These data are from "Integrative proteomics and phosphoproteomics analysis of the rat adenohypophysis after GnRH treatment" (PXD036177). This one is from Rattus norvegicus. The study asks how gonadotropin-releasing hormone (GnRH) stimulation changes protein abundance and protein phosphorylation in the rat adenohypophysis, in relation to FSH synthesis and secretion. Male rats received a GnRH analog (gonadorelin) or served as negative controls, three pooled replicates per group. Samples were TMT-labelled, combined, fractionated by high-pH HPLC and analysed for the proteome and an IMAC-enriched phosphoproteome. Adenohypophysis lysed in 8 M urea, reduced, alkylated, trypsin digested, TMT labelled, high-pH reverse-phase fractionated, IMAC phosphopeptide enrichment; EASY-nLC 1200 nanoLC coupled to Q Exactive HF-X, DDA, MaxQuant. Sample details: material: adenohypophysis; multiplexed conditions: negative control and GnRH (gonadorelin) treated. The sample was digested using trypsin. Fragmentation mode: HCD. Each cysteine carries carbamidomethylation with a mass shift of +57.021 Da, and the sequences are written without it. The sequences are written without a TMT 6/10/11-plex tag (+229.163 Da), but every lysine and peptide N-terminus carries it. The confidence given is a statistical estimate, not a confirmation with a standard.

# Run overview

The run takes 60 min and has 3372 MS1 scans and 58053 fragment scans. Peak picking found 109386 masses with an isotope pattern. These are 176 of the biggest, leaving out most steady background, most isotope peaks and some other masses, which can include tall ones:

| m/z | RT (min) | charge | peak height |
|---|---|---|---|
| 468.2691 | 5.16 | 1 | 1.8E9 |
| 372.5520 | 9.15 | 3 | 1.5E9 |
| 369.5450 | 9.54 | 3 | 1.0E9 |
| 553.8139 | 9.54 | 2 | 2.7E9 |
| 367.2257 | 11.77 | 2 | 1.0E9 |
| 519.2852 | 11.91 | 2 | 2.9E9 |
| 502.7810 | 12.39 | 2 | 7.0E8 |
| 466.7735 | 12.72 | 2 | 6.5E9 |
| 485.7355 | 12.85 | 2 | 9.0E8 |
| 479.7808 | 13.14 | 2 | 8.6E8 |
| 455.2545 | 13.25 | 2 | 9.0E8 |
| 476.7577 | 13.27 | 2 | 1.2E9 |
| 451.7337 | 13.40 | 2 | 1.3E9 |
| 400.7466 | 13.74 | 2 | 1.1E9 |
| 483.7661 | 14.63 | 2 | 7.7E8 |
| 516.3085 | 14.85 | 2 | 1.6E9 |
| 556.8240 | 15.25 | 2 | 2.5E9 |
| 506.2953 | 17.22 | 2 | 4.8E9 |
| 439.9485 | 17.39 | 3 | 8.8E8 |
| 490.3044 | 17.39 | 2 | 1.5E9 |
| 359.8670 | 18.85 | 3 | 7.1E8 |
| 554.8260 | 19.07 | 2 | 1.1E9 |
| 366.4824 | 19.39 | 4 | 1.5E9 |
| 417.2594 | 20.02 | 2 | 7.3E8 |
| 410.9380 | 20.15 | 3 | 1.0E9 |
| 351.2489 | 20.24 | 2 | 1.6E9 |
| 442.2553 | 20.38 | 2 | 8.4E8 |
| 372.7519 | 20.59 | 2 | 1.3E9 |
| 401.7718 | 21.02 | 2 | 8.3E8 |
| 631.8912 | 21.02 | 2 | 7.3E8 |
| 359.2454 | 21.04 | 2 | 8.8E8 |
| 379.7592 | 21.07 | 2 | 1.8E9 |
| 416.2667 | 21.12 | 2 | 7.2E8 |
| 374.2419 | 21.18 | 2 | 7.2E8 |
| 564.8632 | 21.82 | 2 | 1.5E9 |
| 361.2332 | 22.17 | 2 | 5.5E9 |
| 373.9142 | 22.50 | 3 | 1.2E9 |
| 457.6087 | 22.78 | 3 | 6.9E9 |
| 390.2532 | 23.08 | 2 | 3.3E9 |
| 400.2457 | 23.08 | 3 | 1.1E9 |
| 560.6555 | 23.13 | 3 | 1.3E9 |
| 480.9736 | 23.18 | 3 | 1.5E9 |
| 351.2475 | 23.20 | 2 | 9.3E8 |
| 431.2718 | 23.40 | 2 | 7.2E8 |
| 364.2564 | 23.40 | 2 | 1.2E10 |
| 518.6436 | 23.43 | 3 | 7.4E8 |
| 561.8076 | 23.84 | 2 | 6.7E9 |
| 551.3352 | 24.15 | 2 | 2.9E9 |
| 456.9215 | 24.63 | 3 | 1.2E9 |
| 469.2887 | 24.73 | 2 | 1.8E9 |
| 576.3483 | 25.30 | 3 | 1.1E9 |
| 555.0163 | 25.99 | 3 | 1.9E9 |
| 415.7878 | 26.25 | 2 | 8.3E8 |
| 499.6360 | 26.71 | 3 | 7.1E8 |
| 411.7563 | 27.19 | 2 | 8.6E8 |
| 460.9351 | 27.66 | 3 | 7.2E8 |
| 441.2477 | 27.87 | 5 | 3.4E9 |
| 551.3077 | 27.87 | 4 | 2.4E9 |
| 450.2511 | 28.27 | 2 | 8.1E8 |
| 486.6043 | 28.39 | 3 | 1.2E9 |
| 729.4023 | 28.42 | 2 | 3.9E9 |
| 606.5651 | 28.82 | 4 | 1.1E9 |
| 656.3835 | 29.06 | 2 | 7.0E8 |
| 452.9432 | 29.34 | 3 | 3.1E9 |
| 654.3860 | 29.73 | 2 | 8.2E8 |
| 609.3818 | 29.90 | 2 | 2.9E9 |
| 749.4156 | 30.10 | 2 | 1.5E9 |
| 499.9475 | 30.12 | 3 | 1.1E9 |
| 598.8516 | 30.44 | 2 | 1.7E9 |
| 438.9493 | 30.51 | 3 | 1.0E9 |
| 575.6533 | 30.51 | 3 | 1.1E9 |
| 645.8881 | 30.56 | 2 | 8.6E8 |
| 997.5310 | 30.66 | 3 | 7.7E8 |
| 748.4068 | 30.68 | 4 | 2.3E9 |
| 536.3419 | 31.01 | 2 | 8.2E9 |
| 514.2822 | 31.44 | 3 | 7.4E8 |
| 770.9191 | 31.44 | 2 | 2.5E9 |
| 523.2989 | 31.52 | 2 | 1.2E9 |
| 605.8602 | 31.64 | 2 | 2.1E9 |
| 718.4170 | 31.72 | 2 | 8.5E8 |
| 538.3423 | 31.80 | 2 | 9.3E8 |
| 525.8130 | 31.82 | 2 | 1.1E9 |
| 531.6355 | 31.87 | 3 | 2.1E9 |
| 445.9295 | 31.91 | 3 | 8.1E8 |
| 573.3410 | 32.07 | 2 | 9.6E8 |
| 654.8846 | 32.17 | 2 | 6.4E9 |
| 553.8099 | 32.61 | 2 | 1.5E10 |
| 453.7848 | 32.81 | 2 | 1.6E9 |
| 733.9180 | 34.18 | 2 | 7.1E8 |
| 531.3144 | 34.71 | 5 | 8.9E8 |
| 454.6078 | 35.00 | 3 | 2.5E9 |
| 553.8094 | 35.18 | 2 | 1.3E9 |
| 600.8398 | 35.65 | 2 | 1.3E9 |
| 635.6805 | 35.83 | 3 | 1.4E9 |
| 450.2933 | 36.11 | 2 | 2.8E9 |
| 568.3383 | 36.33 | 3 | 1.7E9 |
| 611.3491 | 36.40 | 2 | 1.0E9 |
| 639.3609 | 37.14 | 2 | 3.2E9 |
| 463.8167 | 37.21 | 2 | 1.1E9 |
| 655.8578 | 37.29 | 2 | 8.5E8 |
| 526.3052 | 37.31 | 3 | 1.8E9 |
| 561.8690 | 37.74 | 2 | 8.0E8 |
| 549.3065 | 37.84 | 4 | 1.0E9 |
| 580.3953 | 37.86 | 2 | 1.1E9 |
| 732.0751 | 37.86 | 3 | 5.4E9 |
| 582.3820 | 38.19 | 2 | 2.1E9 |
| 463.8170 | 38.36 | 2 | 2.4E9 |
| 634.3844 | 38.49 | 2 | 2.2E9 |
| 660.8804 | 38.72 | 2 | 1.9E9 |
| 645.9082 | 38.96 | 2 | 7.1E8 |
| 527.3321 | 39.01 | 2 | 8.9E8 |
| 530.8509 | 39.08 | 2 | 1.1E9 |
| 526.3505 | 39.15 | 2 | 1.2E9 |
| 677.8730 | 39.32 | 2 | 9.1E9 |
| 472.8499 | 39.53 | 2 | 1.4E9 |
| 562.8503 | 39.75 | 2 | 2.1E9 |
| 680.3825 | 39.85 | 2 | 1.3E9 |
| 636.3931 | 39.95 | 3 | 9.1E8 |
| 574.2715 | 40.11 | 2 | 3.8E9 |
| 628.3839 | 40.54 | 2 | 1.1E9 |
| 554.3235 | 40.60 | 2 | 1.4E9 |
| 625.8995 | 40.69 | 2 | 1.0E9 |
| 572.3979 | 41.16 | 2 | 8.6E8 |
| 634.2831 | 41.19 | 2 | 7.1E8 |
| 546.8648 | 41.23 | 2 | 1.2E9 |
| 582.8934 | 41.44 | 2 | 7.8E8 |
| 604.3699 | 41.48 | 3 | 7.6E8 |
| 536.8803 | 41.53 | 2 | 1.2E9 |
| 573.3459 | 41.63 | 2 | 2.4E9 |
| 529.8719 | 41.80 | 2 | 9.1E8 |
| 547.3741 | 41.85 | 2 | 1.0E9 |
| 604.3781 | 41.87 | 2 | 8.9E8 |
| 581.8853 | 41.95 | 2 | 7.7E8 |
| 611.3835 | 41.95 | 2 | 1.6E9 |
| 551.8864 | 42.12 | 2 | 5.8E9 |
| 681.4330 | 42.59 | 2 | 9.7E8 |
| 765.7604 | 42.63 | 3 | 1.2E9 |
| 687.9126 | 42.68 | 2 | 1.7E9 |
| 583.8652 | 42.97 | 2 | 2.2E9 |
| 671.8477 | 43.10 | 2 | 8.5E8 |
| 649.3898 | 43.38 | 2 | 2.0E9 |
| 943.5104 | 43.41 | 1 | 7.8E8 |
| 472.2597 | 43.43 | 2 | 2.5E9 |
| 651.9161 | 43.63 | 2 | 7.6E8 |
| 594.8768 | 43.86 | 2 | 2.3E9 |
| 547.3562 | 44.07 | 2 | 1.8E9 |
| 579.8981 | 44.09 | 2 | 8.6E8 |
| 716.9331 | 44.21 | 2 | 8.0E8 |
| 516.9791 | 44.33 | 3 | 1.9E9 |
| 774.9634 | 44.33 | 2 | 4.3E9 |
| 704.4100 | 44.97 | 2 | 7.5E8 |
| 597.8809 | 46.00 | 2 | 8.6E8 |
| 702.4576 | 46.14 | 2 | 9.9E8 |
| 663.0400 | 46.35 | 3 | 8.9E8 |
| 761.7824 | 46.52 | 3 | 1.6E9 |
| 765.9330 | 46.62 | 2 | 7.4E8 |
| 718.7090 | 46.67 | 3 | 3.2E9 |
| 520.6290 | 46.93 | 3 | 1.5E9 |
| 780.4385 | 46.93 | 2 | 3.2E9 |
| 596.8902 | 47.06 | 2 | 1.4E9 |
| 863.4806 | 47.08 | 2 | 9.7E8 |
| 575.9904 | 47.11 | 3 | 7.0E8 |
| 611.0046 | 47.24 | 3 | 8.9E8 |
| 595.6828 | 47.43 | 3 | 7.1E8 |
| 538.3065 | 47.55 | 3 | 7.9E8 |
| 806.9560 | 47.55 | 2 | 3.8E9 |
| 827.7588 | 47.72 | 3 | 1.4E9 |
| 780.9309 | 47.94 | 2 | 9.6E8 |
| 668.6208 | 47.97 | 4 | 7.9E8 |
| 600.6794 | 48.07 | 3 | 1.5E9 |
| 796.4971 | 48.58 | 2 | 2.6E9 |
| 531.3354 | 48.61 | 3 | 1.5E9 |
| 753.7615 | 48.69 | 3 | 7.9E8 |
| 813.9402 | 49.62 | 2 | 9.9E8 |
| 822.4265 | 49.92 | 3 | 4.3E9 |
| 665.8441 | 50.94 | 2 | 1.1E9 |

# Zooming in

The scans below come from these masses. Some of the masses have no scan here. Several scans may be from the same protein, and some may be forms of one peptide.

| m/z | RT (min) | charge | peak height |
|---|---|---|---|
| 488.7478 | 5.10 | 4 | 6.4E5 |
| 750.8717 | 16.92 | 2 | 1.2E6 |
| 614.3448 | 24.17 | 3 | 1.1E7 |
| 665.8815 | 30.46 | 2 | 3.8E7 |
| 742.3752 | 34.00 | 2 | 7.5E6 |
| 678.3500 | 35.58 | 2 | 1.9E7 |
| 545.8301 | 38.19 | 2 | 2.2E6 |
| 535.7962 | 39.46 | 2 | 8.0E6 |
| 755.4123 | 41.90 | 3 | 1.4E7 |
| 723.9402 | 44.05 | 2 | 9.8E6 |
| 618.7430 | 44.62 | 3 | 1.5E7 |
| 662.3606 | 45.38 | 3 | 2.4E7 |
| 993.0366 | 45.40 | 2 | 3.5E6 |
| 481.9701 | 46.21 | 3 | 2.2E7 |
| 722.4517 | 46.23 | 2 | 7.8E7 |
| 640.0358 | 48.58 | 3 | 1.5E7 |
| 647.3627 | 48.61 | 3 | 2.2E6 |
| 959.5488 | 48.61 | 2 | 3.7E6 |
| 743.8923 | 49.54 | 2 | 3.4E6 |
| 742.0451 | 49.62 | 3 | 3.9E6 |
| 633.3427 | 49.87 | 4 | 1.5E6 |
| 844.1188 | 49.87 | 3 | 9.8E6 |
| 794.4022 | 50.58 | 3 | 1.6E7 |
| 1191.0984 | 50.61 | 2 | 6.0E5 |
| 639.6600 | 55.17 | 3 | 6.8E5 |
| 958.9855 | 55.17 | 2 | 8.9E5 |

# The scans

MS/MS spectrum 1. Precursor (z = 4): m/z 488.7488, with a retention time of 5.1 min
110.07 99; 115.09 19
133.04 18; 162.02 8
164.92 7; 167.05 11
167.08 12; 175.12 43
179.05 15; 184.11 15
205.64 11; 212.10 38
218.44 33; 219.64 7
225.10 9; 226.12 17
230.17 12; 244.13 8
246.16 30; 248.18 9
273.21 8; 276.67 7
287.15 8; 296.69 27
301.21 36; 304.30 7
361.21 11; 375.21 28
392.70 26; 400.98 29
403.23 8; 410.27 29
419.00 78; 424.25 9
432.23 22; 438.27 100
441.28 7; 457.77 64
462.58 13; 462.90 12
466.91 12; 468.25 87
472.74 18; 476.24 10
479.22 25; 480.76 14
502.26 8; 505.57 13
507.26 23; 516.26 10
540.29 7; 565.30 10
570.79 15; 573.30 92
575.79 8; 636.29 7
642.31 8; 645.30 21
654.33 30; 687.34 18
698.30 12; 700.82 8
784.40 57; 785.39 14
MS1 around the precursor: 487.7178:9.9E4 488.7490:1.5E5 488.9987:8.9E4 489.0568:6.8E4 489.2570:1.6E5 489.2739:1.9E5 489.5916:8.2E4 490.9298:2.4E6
Marked peaks:
110.07 imm H
175.12 y1+
184.11 internal PN-CO
212.10 internal PN
219.64 b2++
225.10 internal SH
226.12 internal PQ
230.17 tag ion
246.16 y2+
273.21 a1+
287.15 y5++
301.21 b1+
392.70 y7++
410.27 a2+
438.27 b2+
472.74 b7++
476.24 y4+
505.57 y14+++
507.26 b8-H2O++
516.26 b8++
573.30 y5+
575.79 b9-H2O++
636.29 y12-H2O++
645.30 y12++
687.34 y6+
700.82 y13-NH3++
784.40 y7+
Shortlist:
1. AHPQGSHSHPNPTEAR - 99%
Protein: WD repeat and FYVE domain-containing protein 3 (Wdfy3, A0A8I6A7K7)

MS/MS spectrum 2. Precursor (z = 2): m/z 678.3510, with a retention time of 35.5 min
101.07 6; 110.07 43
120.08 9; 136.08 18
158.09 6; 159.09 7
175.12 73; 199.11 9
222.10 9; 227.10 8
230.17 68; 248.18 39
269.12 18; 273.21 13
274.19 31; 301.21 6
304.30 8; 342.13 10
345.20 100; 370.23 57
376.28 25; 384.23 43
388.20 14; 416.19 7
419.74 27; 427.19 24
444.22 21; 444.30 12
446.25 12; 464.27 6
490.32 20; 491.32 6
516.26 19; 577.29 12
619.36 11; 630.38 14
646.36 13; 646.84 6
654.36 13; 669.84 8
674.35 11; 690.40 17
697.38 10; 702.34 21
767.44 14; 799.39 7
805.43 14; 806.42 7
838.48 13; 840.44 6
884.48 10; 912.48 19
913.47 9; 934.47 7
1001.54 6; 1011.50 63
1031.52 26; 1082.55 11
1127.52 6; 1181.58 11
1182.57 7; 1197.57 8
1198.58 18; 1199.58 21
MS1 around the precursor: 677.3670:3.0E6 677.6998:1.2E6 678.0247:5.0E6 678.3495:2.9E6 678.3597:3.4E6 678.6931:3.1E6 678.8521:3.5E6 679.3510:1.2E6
Marked peaks:
158.09 y1-NH3+
159.09 imm W
175.12 y1+
230.17 tag ion
345.20 b1+
427.19 y4-NH3+
444.22 y4+
516.26 b3+
654.36 y6+
674.35 a4+
702.34 b4+
799.39 b5+
840.44 y7+
884.48 a6+
912.48 b6+
1011.50 y9+
1181.58 b9+
Shortlist:
1. N[Deamidated]GNWPIPGDR - 99%
Protein: Renin receptor (Atp6ap2, Q6AXS4)

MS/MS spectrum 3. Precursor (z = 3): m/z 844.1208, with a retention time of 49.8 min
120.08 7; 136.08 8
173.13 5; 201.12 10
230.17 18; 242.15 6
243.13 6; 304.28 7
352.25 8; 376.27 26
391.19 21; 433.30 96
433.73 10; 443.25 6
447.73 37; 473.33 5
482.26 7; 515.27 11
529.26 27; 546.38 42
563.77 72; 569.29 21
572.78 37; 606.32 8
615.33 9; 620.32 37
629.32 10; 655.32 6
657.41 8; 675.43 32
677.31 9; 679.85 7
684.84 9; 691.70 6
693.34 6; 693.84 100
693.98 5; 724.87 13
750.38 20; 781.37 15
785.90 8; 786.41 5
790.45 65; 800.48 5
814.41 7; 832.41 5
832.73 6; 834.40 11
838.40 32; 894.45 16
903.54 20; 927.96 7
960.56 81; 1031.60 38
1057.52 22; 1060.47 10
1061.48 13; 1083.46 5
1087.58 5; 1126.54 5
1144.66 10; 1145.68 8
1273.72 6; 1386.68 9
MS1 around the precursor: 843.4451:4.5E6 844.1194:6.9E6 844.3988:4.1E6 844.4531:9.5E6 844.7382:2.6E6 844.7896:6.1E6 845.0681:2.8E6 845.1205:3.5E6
Marked peaks:
136.08 imm Y
173.13 internal SL-CO
201.12 internal SL
230.17 tag ion
242.15 internal LAG
243.13 internal LE
376.27 y1+
391.19 b5++
433.30 y2+
443.25 internal SLEL
447.73 b6++
482.26 b2+
529.26 b7++
546.38 y3+
563.77 b8-H2O++
569.29 b3+
572.78 b8++
620.32 b9-H2O++
629.32 b9++
657.41 y4-H2O+
675.43 y4+
684.84 b10-H2O++
693.84 b10++
750.38 b11++
781.37 b5+
785.90 b12++
790.45 y5+
814.41 b13++
894.45 b6+
903.54 y6+
960.56 y7+
1031.60 y8+
1057.52 b7+
1126.54 b8-H2O+
1273.72 y10+
1386.68 b10+
Shortlist:
1. DHSPDLYSLELAGLDELGK - 99%
Protein: Renin receptor (Atp6ap2, Q6AXS4)

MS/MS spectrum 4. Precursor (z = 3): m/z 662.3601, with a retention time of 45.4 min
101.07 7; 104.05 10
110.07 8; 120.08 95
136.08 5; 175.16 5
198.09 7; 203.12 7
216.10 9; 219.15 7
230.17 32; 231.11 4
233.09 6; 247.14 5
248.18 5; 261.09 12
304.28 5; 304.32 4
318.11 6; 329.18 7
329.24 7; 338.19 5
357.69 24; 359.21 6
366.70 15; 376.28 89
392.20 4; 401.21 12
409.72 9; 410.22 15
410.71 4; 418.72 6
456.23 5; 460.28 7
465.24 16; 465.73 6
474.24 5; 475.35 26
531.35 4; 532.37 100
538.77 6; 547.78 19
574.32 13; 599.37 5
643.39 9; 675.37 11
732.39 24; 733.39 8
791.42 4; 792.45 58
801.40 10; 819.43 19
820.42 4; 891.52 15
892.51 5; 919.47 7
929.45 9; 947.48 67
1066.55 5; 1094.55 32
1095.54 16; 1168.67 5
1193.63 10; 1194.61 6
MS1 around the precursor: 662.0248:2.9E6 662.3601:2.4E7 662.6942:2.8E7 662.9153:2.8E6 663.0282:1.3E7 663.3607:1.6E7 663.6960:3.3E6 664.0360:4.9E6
Marked peaks:
101.07 imm Q
104.05 imm M
120.08 imm F
198.09 internal NT-H2O
203.12 internal VM-CO
216.10 internal NT
219.15 internal FV-CO
230.17 tag ion
231.11 internal VM
233.09 internal ME-CO
247.14 internal FV
261.09 internal ME
318.11 internal MEG
329.24 b1+
376.28 y1+
460.28 b2+
475.35 y2+
532.37 y3+
574.32 b3+
675.37 b4+
732.39 b5+
792.45 y5+
819.43 b6+
891.52 y6+
947.48 b7+
1094.55 b8+
1193.63 b9+
Shortlist:
1. VMNTGSQFVMEGVK - 99%
Protein: Sec1 family domain-containing protein 1 (Scfd1, Q62991)

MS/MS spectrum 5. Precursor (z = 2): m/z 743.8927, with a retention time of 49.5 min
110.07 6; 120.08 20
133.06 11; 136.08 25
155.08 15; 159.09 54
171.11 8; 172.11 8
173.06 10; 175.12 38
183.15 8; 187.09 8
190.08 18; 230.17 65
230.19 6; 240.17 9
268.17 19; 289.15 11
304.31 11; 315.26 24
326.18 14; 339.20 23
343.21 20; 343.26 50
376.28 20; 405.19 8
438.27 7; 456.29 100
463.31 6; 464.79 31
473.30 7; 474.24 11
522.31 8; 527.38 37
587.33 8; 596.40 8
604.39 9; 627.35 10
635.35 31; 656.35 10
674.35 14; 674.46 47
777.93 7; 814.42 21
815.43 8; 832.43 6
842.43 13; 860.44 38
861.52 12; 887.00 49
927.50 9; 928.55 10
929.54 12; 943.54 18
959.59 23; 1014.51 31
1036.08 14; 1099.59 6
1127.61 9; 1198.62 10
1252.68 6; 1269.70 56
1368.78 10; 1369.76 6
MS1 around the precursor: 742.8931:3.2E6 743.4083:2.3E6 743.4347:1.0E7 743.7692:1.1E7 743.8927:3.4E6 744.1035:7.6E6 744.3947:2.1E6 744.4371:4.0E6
Marked peaks:
133.06 y1+
159.09 imm W
173.06 y2-NH3+
190.08 y2+
230.17 tag ion
268.17 internal PGL
289.15 y3+
339.20 internal PGLA
438.27 internal PGLAV
474.24 b2+
587.33 b3+
627.35 y7+
656.35 b4-H2O+
674.35 b4+
842.43 b5-H2O+
860.44 b5+
1014.51 b7+
1127.61 b8+
1198.62 b9+
Shortlist:
1. EDLSWPGLAVGN - 99%
Protein: Renin receptor (Atp6ap2, Q6AXS4)

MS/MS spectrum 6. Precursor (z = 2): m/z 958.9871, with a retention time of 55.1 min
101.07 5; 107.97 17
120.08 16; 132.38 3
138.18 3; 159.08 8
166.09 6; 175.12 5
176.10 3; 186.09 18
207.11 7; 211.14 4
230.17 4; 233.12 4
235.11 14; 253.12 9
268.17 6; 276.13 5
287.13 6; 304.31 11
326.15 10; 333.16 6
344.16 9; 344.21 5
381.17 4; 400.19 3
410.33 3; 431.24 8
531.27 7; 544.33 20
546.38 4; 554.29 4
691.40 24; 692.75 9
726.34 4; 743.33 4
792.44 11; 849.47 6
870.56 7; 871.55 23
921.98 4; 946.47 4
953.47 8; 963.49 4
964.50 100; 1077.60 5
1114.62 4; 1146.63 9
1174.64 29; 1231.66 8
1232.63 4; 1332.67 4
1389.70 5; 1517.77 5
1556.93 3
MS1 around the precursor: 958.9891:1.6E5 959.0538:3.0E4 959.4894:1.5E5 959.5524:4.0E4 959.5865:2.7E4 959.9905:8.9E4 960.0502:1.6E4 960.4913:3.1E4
Marked peaks:
101.07 imm Q
120.08 imm F
159.08 internal TG
166.09 y1+
186.09 internal GQ
211.14 internal PL
230.17 tag ion
235.11 y2-H2O+
253.12 y2+
268.17 internal PLG
276.13 internal QF
287.13 internal TGQ
333.16 internal GQF
344.16 internal GTGQ
344.21 b1+
400.19 y3+
431.24 b2+
544.33 b3+
554.29 internal PLGTGQ
691.40 b4+
743.33 y7+
792.44 b5+
849.47 b6+
946.47 b7-H2O+
953.47 y9+
964.50 b7+
1146.63 a9+
1174.64 b9+
1231.66 b10+
1389.70 b12+
1517.77 b13+
Shortlist:
1. NSLFTGDPLGTGQFSF - 99%
Protein: Sec1 family domain-containing protein 1 (Scfd1, Q62991)

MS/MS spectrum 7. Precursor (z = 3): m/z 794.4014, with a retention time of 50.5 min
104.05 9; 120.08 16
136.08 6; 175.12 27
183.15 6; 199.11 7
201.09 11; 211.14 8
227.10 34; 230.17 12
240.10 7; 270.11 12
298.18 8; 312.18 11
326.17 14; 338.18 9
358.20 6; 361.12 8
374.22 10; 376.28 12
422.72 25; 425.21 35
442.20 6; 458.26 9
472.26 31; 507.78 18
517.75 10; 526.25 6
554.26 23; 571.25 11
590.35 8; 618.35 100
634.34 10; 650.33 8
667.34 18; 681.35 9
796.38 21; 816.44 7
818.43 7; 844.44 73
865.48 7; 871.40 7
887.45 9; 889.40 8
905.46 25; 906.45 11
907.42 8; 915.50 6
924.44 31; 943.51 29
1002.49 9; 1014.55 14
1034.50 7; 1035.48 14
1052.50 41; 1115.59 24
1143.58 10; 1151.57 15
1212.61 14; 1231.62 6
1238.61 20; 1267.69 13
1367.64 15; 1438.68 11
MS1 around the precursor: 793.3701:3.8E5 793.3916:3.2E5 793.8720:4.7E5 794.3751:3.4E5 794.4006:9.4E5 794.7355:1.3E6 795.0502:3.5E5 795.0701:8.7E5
Marked peaks:
120.08 imm F
136.08 imm Y
175.12 y1+
199.11 internal PE-CO
201.09 internal AE
227.10 internal PE
230.17 tag ion
326.17 internal PEV
338.18 y2+
374.22 b2+
425.21 y3+
517.75 y8-H2O++
554.26 y4+
590.35 a4+
618.35 b4+
667.34 y5+
796.38 y6+
816.44 a6+
844.44 b6+
907.42 y7-NH3+
924.44 y7+
943.51 b7+
1014.55 b8+
1034.50 y8-H2O+
1035.48 y8-NH3+
1052.50 y8+
1115.59 a9+
1143.58 b9+
1151.57 y9+
1212.61 b10-H2O+
1238.61 y10+
1367.64 y11+
1438.68 y12+
Shortlist:
1. GSPFPEVAESVQQELESYR - 99%
Protein: Sec1 family domain-containing protein 1 (Scfd1, Q62991)

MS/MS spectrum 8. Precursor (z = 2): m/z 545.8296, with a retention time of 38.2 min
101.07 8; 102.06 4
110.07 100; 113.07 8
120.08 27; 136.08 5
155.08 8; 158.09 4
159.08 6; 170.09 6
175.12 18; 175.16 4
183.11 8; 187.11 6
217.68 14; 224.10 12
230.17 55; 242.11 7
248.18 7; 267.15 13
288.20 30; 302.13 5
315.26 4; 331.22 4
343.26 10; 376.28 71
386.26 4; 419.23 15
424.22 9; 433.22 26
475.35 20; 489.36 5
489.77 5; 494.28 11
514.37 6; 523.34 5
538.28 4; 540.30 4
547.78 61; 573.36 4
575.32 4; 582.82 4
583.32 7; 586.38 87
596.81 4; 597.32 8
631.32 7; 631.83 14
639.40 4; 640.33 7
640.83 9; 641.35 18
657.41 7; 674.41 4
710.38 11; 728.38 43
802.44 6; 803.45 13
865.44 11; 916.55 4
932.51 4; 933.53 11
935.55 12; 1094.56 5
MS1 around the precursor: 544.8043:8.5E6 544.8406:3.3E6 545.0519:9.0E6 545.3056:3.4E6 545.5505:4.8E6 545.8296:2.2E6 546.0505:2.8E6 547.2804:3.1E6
Marked peaks:
102.06 imm E
158.09 y1-NH3+
175.12 y1+
230.17 tag ion
288.20 y2+
315.26 a1+
343.26 b1+
573.36 b3+
674.41 b4+
803.45 b5+
916.55 b6+
Shortlist:
1. LMVTEIR - 85%
Protein: WD repeat and FYVE domain-containing protein 3 (Wdfy3, A0A8I6A7K7)

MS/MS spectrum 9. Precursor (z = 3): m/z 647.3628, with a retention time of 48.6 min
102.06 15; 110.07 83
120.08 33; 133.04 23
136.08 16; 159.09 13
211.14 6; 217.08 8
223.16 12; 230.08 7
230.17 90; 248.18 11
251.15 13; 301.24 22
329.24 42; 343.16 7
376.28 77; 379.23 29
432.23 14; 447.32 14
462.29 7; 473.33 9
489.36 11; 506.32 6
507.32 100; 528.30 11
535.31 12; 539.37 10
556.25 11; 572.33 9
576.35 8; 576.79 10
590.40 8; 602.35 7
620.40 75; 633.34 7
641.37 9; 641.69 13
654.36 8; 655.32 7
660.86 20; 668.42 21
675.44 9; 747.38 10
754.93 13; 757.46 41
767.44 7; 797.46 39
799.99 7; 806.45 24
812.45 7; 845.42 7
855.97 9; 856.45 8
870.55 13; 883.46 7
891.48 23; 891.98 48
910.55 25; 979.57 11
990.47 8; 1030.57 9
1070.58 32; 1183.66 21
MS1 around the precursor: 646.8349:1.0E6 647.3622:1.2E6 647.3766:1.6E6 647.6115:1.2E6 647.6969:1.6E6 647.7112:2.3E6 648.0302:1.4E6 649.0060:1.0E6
Marked peaks:
102.06 imm E
230.17 tag ion
376.28 y1+
432.23 b2+
447.32 y2+
576.35 y3+
641.37 precursor-H2O+++
641.69 precursor-NH3+++
675.44 y4+
754.93 y11++
812.45 y12++
883.46 b6-NH3+
Shortlist:
1. SDNQILTEIVEAK + a sodium ion in place of a proton (+21.982 Da) (site open) - 40%
Protein: Protein O-GlcNAcase (Oga, Q8VIJ5), if the peptide is right

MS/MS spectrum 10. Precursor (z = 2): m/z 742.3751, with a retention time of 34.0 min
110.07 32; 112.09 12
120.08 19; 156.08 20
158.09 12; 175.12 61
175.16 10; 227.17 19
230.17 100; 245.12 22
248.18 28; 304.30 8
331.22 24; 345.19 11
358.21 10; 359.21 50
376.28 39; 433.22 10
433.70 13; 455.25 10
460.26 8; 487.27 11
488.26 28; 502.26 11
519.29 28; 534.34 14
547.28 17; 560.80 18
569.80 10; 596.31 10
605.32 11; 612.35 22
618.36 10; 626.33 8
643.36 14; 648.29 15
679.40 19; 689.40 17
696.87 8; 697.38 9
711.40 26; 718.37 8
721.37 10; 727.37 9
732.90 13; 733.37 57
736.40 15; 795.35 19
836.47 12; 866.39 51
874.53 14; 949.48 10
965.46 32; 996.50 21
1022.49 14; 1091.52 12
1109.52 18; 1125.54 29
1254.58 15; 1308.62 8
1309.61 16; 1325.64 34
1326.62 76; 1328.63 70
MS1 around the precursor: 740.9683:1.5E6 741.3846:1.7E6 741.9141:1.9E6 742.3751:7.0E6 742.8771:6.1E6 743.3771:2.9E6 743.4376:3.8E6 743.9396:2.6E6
Marked peaks:
112.09 imm R-NH3
120.08 imm F
158.09 y1-NH3+
175.12 y1+
230.17 tag ion
245.12 y2-NH3+
331.22 a1+
345.19 y7++
358.21 y3-NH3+
359.21 b1+
460.26 a2+
488.26 b2+
502.26 y5-NH3+
519.29 y5+
618.36 y6+
648.29 b3+
689.40 y7+
733.37 precursor-H2O++
795.35 b4+
836.47 y8+
866.39 b5+
965.46 b6+
996.50 y9+
1022.49 b7+
1091.52 b8-H2O+
1109.52 b8+
1125.54 y10+
1309.61 b10+
Shortlist:
1. EECFAVGSLSR - 99%
Protein: Sec1 family domain containing 2 (Scfd2, Q5U2R9)

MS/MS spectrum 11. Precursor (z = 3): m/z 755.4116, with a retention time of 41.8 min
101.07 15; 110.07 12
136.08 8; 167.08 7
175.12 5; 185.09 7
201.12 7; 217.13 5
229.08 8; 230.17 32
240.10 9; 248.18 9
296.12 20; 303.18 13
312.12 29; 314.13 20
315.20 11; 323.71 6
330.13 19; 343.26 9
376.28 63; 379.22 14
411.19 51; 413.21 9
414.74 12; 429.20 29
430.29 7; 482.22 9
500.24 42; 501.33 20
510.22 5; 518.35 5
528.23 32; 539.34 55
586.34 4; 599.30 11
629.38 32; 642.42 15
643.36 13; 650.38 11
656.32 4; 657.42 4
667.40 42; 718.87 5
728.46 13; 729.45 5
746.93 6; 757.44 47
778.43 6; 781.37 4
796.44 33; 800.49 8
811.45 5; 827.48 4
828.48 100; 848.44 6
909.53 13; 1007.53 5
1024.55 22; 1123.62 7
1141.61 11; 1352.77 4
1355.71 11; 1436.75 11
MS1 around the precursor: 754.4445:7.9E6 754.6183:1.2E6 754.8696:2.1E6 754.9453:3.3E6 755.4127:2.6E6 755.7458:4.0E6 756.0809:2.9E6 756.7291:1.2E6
Marked peaks:
101.07 imm Q
136.08 imm Y
167.08 internal PS-H2O
185.09 internal PS
230.17 tag ion
296.12 internal PSE-H2O
314.13 internal PSE
343.26 b1+
376.28 y1+
413.21 internal PSEV
430.29 b2+
501.33 b3+
528.23 internal PSEVD
539.34 y2+
629.38 b4+
650.38 y3-NH3+
667.40 y3+
718.87 y10++
729.45 a5+
757.44 b5+
778.43 y4-H2O+
796.44 y4+
800.49 a6+
811.45 b6-NH3+
828.48 b6+
909.53 y5+
1007.53 y6-NH3+
1024.55 y6+
1123.62 y7+
1141.61 b9+
1355.71 b11+
1436.75 y10+
Shortlist:
1. ISAQQAPSEVDLEQYK - 99%
Protein: Sec1 family domain-containing protein 1 (Scfd1, Q62991)

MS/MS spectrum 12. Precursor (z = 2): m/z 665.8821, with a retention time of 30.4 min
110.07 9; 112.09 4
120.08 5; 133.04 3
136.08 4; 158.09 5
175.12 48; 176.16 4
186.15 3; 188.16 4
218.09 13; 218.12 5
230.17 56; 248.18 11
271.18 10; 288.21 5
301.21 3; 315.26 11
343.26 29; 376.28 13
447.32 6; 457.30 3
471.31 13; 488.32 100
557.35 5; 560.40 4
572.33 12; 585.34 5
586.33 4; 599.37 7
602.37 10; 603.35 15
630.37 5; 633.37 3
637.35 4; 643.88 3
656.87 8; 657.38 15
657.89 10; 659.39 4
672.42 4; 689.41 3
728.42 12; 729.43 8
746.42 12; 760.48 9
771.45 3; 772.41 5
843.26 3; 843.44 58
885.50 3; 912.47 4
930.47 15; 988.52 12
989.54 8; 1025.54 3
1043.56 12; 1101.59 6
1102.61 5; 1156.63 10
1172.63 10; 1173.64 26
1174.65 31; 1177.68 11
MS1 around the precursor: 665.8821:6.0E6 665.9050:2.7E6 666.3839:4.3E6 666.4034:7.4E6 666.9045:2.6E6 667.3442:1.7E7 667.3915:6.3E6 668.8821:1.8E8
Marked peaks:
112.09 imm R-NH3
158.09 y1-NH3+
175.12 y1+
230.17 tag ion
271.18 y2-NH3+
288.21 y2+
315.26 a1+
343.26 b1+
471.31 b2+
488.32 y4+
585.34 y5-NH3+
602.37 y5+
657.38 precursor-NH3++
843.44 b5+
912.47 b6-H2O+
930.47 b6+
988.52 y8+
1025.54 b7-H2O+
1043.56 b7+
1156.63 b8+
Shortlist:
1. LQEENSILR - 99%
Protein: Ninein (Nin, A0A8I6A7B7)

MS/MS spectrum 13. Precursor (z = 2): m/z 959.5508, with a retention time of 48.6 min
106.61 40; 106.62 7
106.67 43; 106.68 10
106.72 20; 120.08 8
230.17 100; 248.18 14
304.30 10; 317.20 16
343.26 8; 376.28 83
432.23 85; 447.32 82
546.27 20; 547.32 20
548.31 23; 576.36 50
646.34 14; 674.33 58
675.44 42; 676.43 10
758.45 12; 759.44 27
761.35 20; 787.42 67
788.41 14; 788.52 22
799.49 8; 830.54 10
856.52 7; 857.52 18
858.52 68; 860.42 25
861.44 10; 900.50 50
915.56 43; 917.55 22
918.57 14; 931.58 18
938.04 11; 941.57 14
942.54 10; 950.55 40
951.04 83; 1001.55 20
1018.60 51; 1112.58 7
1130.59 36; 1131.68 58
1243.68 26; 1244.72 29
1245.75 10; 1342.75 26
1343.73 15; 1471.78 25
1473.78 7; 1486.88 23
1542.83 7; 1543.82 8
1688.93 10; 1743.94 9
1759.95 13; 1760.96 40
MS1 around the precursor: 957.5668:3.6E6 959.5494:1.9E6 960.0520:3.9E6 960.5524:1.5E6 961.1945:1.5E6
Marked peaks:
230.17 tag ion
317.20 b1+
376.28 y1+
432.23 b2+
447.32 y2+
546.27 b3+
576.36 y3+
646.34 a4+
674.33 b4+
675.44 y4+
787.42 b5+
788.52 y5+
900.50 b6+
917.55 y6+
950.55 precursor-H2O++
951.04 precursor-NH3++
1001.55 b7+
1018.60 y7+
1112.58 b8-H2O+
1130.59 b8+
1131.68 y8+
1243.68 b9+
1342.75 b10+
1471.78 b11+
1486.88 y11+
1542.83 b12+
1543.82 b12+ 13C
Shortlist:
1. SDNQILTEIVEAK - 99%
Protein: Protein O-GlcNAcase (Oga, Q8VIJ5)

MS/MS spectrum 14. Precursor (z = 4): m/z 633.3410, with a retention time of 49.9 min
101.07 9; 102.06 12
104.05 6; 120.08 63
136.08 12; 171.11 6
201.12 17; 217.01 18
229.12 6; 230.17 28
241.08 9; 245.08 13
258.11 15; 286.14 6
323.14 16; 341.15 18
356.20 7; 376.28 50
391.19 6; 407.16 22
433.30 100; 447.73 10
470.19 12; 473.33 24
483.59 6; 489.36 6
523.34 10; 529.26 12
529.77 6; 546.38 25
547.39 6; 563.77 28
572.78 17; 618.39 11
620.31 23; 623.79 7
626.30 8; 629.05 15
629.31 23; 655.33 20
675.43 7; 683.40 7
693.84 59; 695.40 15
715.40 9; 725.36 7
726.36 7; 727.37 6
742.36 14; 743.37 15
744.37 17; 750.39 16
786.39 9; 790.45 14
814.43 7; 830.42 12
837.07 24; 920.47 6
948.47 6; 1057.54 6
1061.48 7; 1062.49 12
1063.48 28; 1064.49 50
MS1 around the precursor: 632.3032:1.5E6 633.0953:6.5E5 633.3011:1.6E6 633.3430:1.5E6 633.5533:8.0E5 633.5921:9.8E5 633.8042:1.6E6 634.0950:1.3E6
Same neutral mass as scan 3, at another charge and at about the same time. The peaks in common include scan 3's b8++, b10++, b11++, y1+, y2+, y3+, y4+ and y5+.
Marked peaks:
102.06 imm E
136.08 imm Y
230.17 tag ion
286.14 internal GLD
376.28 y1+
391.19 b5++
433.30 y2+
447.73 b6++
529.26 b7++
546.38 y3+
563.77 b8-H2O++
572.78 b8++
620.31 b9-H2O++
675.43 y4+
693.84 b10++
750.39 b11++
790.45 y5+
Shortlist:
1. DHSPDLYSLELAGLDELGK - 99%
Protein: Renin receptor (Atp6ap2, Q6AXS4)

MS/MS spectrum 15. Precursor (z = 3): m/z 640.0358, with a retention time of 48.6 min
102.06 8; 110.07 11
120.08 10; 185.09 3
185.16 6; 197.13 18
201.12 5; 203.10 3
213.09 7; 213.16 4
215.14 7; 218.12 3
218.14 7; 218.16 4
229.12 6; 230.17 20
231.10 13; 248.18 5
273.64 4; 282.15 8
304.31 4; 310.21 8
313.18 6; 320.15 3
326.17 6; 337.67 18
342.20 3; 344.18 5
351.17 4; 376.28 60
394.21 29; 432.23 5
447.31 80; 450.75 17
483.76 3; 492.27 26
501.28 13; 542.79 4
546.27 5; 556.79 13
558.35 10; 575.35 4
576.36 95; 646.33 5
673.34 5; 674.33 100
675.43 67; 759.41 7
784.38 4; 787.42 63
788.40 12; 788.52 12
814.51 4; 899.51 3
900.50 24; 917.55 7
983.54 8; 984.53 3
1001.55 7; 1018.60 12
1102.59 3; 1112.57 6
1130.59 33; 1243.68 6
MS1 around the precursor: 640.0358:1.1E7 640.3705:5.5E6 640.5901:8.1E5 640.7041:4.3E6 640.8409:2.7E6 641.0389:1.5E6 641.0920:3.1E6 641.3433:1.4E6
Same neutral mass as scan 13, in a different charge state and at about the same time. The peaks in common include that scan's b8+, b9+, y1+, y2+, y3+, y5+, y6+ and y7+.
Marked peaks:
102.06 imm E
185.16 internal IV-CO
197.13 internal LT-H2O
201.12 internal VE-CO
203.10 internal TE-CO
213.09 internal TE-H2O
213.16 internal IV
215.14 internal LT
229.12 internal VE
230.17 tag ion
231.10 internal TE
326.17 internal LTE-H2O
342.20 internal EIV
344.18 internal LTE
376.28 y1+
432.23 b2+
447.31 y2+
546.27 b3+
558.35 y3-H2O+
576.36 y3+
674.33 b4+
787.42 b5+
788.52 y5+
900.50 b6+
917.55 y6+
983.54 b7-H2O+
984.53 b7-NH3+
1001.55 b7+
1018.60 y7+
1102.59 a8+
1112.57 b8-H2O+
1130.59 b8+
1243.68 b9+
Shortlist:
1. SDNQILTEIVEAK - 99%
Protein: Protein O-GlcNAcase (Oga, Q8VIJ5)

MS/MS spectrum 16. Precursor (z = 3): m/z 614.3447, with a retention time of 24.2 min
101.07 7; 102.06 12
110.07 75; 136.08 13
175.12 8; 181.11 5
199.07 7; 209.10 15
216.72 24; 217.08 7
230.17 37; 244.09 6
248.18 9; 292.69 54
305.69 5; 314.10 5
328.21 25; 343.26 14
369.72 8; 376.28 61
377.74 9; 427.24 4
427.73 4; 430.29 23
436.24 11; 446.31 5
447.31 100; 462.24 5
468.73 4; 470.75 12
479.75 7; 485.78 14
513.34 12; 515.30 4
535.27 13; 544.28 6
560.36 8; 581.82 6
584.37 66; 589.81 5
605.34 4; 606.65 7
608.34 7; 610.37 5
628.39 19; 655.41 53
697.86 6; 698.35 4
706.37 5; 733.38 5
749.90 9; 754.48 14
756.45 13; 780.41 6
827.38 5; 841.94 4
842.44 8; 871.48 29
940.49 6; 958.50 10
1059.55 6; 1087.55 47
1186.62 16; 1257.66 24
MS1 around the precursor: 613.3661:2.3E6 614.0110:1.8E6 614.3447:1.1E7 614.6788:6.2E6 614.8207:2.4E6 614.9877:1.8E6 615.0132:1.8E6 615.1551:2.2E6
Marked peaks:
101.07 imm Q
102.06 imm E
110.07 imm H
181.11 internal AH-CO
199.07 internal SE-H2O
209.10 internal AH
217.08 internal SE
230.17 tag ion
244.09 internal QD
292.69 y3++
328.21 y4++
343.26 b1+
376.28 y1+
377.74 y5++
430.29 b2+
447.31 y2+
485.78 y7++
584.37 y3+
608.34 precursor-H2O+++
610.37 b4-H2O+
628.39 b4+
655.41 y4+
697.86 b11++
706.37 y11++
733.38 b12++
749.90 y12++
754.48 y5+
756.45 b5+
871.48 b6+
940.49 b7-H2O+
958.50 b7+
1059.55 a8+
1087.55 b8+
1186.62 b9+
1257.66 b10+
Shortlist:
1. LSPTQDSEVAHAK - 99%
Protein: Coiled-coil domain-containing protein 86 (Ccdc86, Q5XIB5)

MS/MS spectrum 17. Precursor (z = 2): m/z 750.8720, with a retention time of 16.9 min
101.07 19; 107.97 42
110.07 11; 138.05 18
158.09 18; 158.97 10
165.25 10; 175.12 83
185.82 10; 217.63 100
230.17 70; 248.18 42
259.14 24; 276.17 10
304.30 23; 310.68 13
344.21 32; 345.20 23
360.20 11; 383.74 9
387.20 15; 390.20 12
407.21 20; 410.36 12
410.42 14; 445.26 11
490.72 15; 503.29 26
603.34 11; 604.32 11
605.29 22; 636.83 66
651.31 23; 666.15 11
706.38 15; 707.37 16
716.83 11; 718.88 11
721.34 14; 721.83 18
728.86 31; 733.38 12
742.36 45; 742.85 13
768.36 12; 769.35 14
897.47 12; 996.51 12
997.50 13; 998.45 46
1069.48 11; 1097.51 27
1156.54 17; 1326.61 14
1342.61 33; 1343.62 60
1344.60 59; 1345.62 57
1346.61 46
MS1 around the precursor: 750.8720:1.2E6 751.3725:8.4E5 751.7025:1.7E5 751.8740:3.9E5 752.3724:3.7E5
Marked peaks:
101.07 imm Q
158.09 y1-NH3+
175.12 y1+
230.17 tag ion
259.14 y2-NH3+
276.17 y2+
344.21 b1+
387.20 y3-NH3+
503.29 y4+
605.29 b3+
733.38 y6+
742.36 precursor-NH3++
768.36 b4+
997.50 y8+
998.45 b6+
1097.51 b7+
1326.61 b9+
Shortlist:
1. NCTYTQ[Deamidated]VQTR - 98%
Protein: Transcription elongation factor A protein 1 (Tcea1, Q4KLL0) (or a close relative)

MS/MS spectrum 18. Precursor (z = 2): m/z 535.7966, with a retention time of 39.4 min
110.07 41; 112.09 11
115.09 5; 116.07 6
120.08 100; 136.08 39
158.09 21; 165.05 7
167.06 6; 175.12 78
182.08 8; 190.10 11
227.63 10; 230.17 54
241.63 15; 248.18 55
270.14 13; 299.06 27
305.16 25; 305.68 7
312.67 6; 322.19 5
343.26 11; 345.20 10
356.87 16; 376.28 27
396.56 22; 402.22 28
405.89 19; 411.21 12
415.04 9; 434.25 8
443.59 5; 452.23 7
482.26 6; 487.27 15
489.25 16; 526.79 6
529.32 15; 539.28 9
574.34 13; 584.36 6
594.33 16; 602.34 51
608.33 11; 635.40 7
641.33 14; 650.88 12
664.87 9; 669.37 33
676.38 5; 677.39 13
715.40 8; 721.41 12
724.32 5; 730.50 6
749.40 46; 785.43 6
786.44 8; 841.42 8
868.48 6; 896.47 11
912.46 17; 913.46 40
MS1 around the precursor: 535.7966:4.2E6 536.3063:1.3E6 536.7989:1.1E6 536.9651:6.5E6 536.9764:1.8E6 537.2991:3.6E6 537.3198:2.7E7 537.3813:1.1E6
Marked peaks:
112.09 imm R-NH3
120.08 imm F
158.09 y1-NH3+
175.12 y1+
230.17 tag ion
305.16 y2-NH3+
322.19 y2+
402.22 b2+
452.23 y3-NH3+
489.25 b3+
526.79 precursor-H2O++
574.34 a4+
602.34 b4+
669.37 y5+
721.41 a5+
749.40 b5+
868.48 a6+
896.47 b6+
Shortlist:
1. GN[Deamidated]SLFFR - 95%
Protein: Mitochondrial carrier 2 (Mtch2, A0A8I6AK45)

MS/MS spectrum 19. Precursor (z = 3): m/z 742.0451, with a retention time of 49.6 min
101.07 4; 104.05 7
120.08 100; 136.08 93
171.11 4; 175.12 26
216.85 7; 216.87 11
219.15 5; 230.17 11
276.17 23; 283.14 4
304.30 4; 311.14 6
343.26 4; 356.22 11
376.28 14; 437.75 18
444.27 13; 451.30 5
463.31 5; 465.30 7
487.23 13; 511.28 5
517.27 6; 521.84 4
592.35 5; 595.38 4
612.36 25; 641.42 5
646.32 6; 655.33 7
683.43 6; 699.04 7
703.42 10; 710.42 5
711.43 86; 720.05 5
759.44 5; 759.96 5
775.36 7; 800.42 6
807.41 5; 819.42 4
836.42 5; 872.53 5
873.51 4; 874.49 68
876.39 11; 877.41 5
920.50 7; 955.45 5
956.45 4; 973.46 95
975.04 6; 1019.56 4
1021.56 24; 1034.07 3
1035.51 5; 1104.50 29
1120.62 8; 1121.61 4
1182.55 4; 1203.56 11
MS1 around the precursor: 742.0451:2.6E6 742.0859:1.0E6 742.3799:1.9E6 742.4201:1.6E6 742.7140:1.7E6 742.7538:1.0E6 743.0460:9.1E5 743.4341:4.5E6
Marked peaks:
104.05 imm M
120.08 imm F
136.08 imm Y
171.11 internal AV
175.12 y1+
230.17 tag ion
283.14 internal YF-CO
311.14 internal YF
444.27 b2+
487.23 y8++
517.27 y4+
612.36 b4+
646.32 y5+
683.43 a5+
711.43 b5+
775.36 y6+
874.49 b6+
955.45 y8-H2O+
956.45 y8-NH3+
973.46 y8+
1021.56 b7+
1104.50 y9+
1120.62 b8+
1203.56 y10+
Shortlist:
1. DVPAVYFVMPTEENIDR - 99%
Protein: Sec1 family domain-containing protein 1 (Scfd1, Q62991)

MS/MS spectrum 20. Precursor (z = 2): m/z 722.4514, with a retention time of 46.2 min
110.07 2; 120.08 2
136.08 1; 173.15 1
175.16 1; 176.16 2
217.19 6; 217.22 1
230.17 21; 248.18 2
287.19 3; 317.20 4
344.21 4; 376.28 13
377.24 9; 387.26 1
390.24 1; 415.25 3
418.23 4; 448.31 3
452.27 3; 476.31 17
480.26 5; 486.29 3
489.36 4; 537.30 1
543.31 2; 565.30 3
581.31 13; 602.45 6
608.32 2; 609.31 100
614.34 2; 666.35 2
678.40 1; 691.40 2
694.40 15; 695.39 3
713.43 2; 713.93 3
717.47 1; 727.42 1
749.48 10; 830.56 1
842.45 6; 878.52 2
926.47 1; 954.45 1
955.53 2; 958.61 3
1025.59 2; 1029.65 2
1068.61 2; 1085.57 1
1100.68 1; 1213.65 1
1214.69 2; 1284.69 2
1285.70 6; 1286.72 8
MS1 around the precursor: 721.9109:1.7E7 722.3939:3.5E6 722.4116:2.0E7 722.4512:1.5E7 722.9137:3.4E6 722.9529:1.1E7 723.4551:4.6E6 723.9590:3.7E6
Marked peaks:
230.17 tag ion
344.21 b1+
376.28 y1+
387.26 a2+
415.25 b2+
486.29 b3+
489.36 y2+
543.31 b4+
602.45 y3+
614.34 b5+
713.93 precursor-NH3++
717.47 y4+
727.42 b6+
830.56 y5+
842.45 b7+
955.53 b8+
958.61 y7+
1029.65 y8+
1068.61 b9+
1100.68 y9+
Shortlist:
1. NAAGALDLLK - 99%
Protein: Transcription elongation factor A protein 1 (Tcea1, Q4KLL0)

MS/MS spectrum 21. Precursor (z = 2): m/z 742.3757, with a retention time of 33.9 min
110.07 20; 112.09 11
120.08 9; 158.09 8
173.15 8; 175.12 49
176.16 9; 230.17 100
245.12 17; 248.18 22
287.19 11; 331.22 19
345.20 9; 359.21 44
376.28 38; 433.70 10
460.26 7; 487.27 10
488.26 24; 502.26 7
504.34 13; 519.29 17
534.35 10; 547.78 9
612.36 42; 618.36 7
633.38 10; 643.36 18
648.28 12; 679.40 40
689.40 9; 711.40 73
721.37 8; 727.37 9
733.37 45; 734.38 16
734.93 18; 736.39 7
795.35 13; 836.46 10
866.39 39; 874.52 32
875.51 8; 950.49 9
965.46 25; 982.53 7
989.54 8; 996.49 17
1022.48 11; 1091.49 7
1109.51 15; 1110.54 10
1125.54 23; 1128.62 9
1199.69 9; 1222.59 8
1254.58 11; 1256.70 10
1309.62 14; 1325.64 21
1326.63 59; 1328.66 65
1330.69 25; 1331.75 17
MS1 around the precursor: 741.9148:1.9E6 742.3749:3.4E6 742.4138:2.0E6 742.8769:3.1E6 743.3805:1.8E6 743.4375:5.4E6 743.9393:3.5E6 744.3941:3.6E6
Same precursor as scan 10 and at about the same time. The peaks in common include that scan's y1+, y5+, y6+, y7+, y7++, y8+, y9+ and y10+.
Marked peaks:
112.09 imm R-NH3
120.08 imm F
158.09 y1-NH3+
175.12 y1+
230.17 tag ion
245.12 y2-NH3+
331.22 a1+
345.20 y7++
359.21 b1+
460.26 a2+
488.26 b2+
502.26 y5-NH3+
519.29 y5+
618.36 y6+
648.28 b3+
689.40 y7+
733.37 precursor-H2O++
795.35 b4+
836.46 y8+
866.39 b5+
965.46 b6+
996.49 y9+
1022.48 b7+
1091.49 b8-H2O+
1109.51 b8+
1125.54 y10+
1222.59 b9+
1309.62 b10+
Shortlist:
1. EECFAVGSLSR - 99%
Protein: Sec1 family domain containing 2 (Scfd2, Q5U2R9)

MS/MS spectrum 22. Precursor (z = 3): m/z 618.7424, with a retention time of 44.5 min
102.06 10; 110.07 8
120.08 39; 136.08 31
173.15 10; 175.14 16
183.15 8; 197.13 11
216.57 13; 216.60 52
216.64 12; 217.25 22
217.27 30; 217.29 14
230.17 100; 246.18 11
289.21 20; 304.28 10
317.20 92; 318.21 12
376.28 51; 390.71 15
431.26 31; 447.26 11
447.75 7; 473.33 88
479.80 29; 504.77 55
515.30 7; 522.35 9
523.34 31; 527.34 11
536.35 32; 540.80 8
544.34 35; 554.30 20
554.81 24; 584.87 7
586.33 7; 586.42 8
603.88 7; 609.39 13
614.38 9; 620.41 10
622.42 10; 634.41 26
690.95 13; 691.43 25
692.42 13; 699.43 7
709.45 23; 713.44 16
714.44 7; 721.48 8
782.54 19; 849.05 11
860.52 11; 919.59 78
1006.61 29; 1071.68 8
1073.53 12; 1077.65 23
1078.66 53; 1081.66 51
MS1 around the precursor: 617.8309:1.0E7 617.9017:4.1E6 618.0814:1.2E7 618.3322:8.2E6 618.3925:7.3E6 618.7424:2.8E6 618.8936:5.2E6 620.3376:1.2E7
Marked peaks:
102.06 imm E
230.17 tag ion
376.28 y1+
473.33 y2+
479.80 b4++
527.34 b5-H2O++
536.35 b5++
584.87 b6++
586.42 y3+
634.41 b7++
690.95 b8++
782.54 y5+
1071.68 b5+
Shortlist:
1. LKEELPVIPK selected as M+1 - 99%
Protein: Coiled-coil domain-containing protein 86 (Ccdc86, Q5XIB5)

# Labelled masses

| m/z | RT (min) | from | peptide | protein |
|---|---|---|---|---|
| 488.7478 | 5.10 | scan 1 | AHPQGSHSHPNPTEAR | Wdfy3 |
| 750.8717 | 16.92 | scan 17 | NCTYTQ[Deamidated]VQTR | Tcea1 (or a close relative) |
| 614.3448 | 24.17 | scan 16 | LSPTQDSEVAHAK | Ccdc86 |
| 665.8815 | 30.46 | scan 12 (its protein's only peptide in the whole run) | LQEENSILR | Nin (rests on one peptide) |
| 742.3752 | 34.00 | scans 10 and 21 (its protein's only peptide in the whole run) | EECFAVGSLSR | Scfd2 (rests on one peptide) |
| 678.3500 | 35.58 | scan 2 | N[Deamidated]GNWPIPGDR | Atp6ap2 |
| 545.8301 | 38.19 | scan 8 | LMVTEIR | Wdfy3 |
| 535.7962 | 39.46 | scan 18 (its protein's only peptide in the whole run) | GN[Deamidated]SLFFR | Mtch2 (rests on one peptide) |
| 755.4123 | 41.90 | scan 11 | ISAQQAPSEVDLEQYK | Scfd1 |
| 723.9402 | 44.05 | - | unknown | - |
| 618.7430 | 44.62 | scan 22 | LKEELPVIPK selected as M+1 | Ccdc86 |
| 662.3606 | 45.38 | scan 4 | VMNTGSQFVMEGVK | Scfd1 |
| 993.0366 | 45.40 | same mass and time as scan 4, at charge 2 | VMNTGSQFVMEGVK | Scfd1 |
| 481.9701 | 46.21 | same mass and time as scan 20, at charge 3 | NAAGALDLLK | Tcea1 |
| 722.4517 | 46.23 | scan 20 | NAAGALDLLK | Tcea1 |
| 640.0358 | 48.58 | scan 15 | SDNQILTEIVEAK | Oga |
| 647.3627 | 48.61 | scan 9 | SDNQILTEIVEAK + a sodium ion in place of a proton (+21.982 Da) (site open) (only a guess) | Oga, if the peptide is right |
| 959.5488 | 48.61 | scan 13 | SDNQILTEIVEAK | Oga |
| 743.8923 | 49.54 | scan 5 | EDLSWPGLAVGN | Atp6ap2 |
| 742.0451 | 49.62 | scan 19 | DVPAVYFVMPTEENIDR | Scfd1 |
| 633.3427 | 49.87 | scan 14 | DHSPDLYSLELAGLDELGK | Atp6ap2 |
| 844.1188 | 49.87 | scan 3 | DHSPDLYSLELAGLDELGK | Atp6ap2 |
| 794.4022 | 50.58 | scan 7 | GSPFPEVAESVQQELESYR | Scfd1 |
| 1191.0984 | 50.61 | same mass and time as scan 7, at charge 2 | GSPFPEVAESVQQELESYR | Scfd1 |
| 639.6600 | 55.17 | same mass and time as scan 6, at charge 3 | NSLFTGDPLGTGQFSF | Scfd1 |
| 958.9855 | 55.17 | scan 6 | NSLFTGDPLGTGQFSF | Scfd1 |

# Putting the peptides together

- Scans 1 and 8: 2 peptides of WD repeat and FYVE domain-containing protein 3 (Wdfy3, A0A8I6A7K7). These scans cover residues 87-93 and 3359-3374 of its 3525 residues.
- Scans 2, 3, 5 and 14: 3 peptides of Renin receptor (Atp6ap2, Q6AXS4). These scans cover residues 33-42, 57-68 and 207-225 of its 350 residues.
- Scans 4, 6, 7, 11 and 19: 5 peptides of Sec1 family domain-containing protein 1 (Scfd1, Q62991). These scans cover residues 80-96, 233-248, 326-344, 457-472 and 518-531 of its 637 residues.
- Scans 16 and 22: 2 peptides of Coiled-coil domain-containing protein 86 (Ccdc86, Q5XIB5). These scans cover residues 123-135 and 209-218 of its 341 residues.
- Scans 17 and 20: 2 peptides of Transcription elongation factor A protein 1 (Tcea1, Q4KLL0). These scans cover residues 20-29 and 270-279 of its 301 residues. 1 of the peptides could also come from a close relative.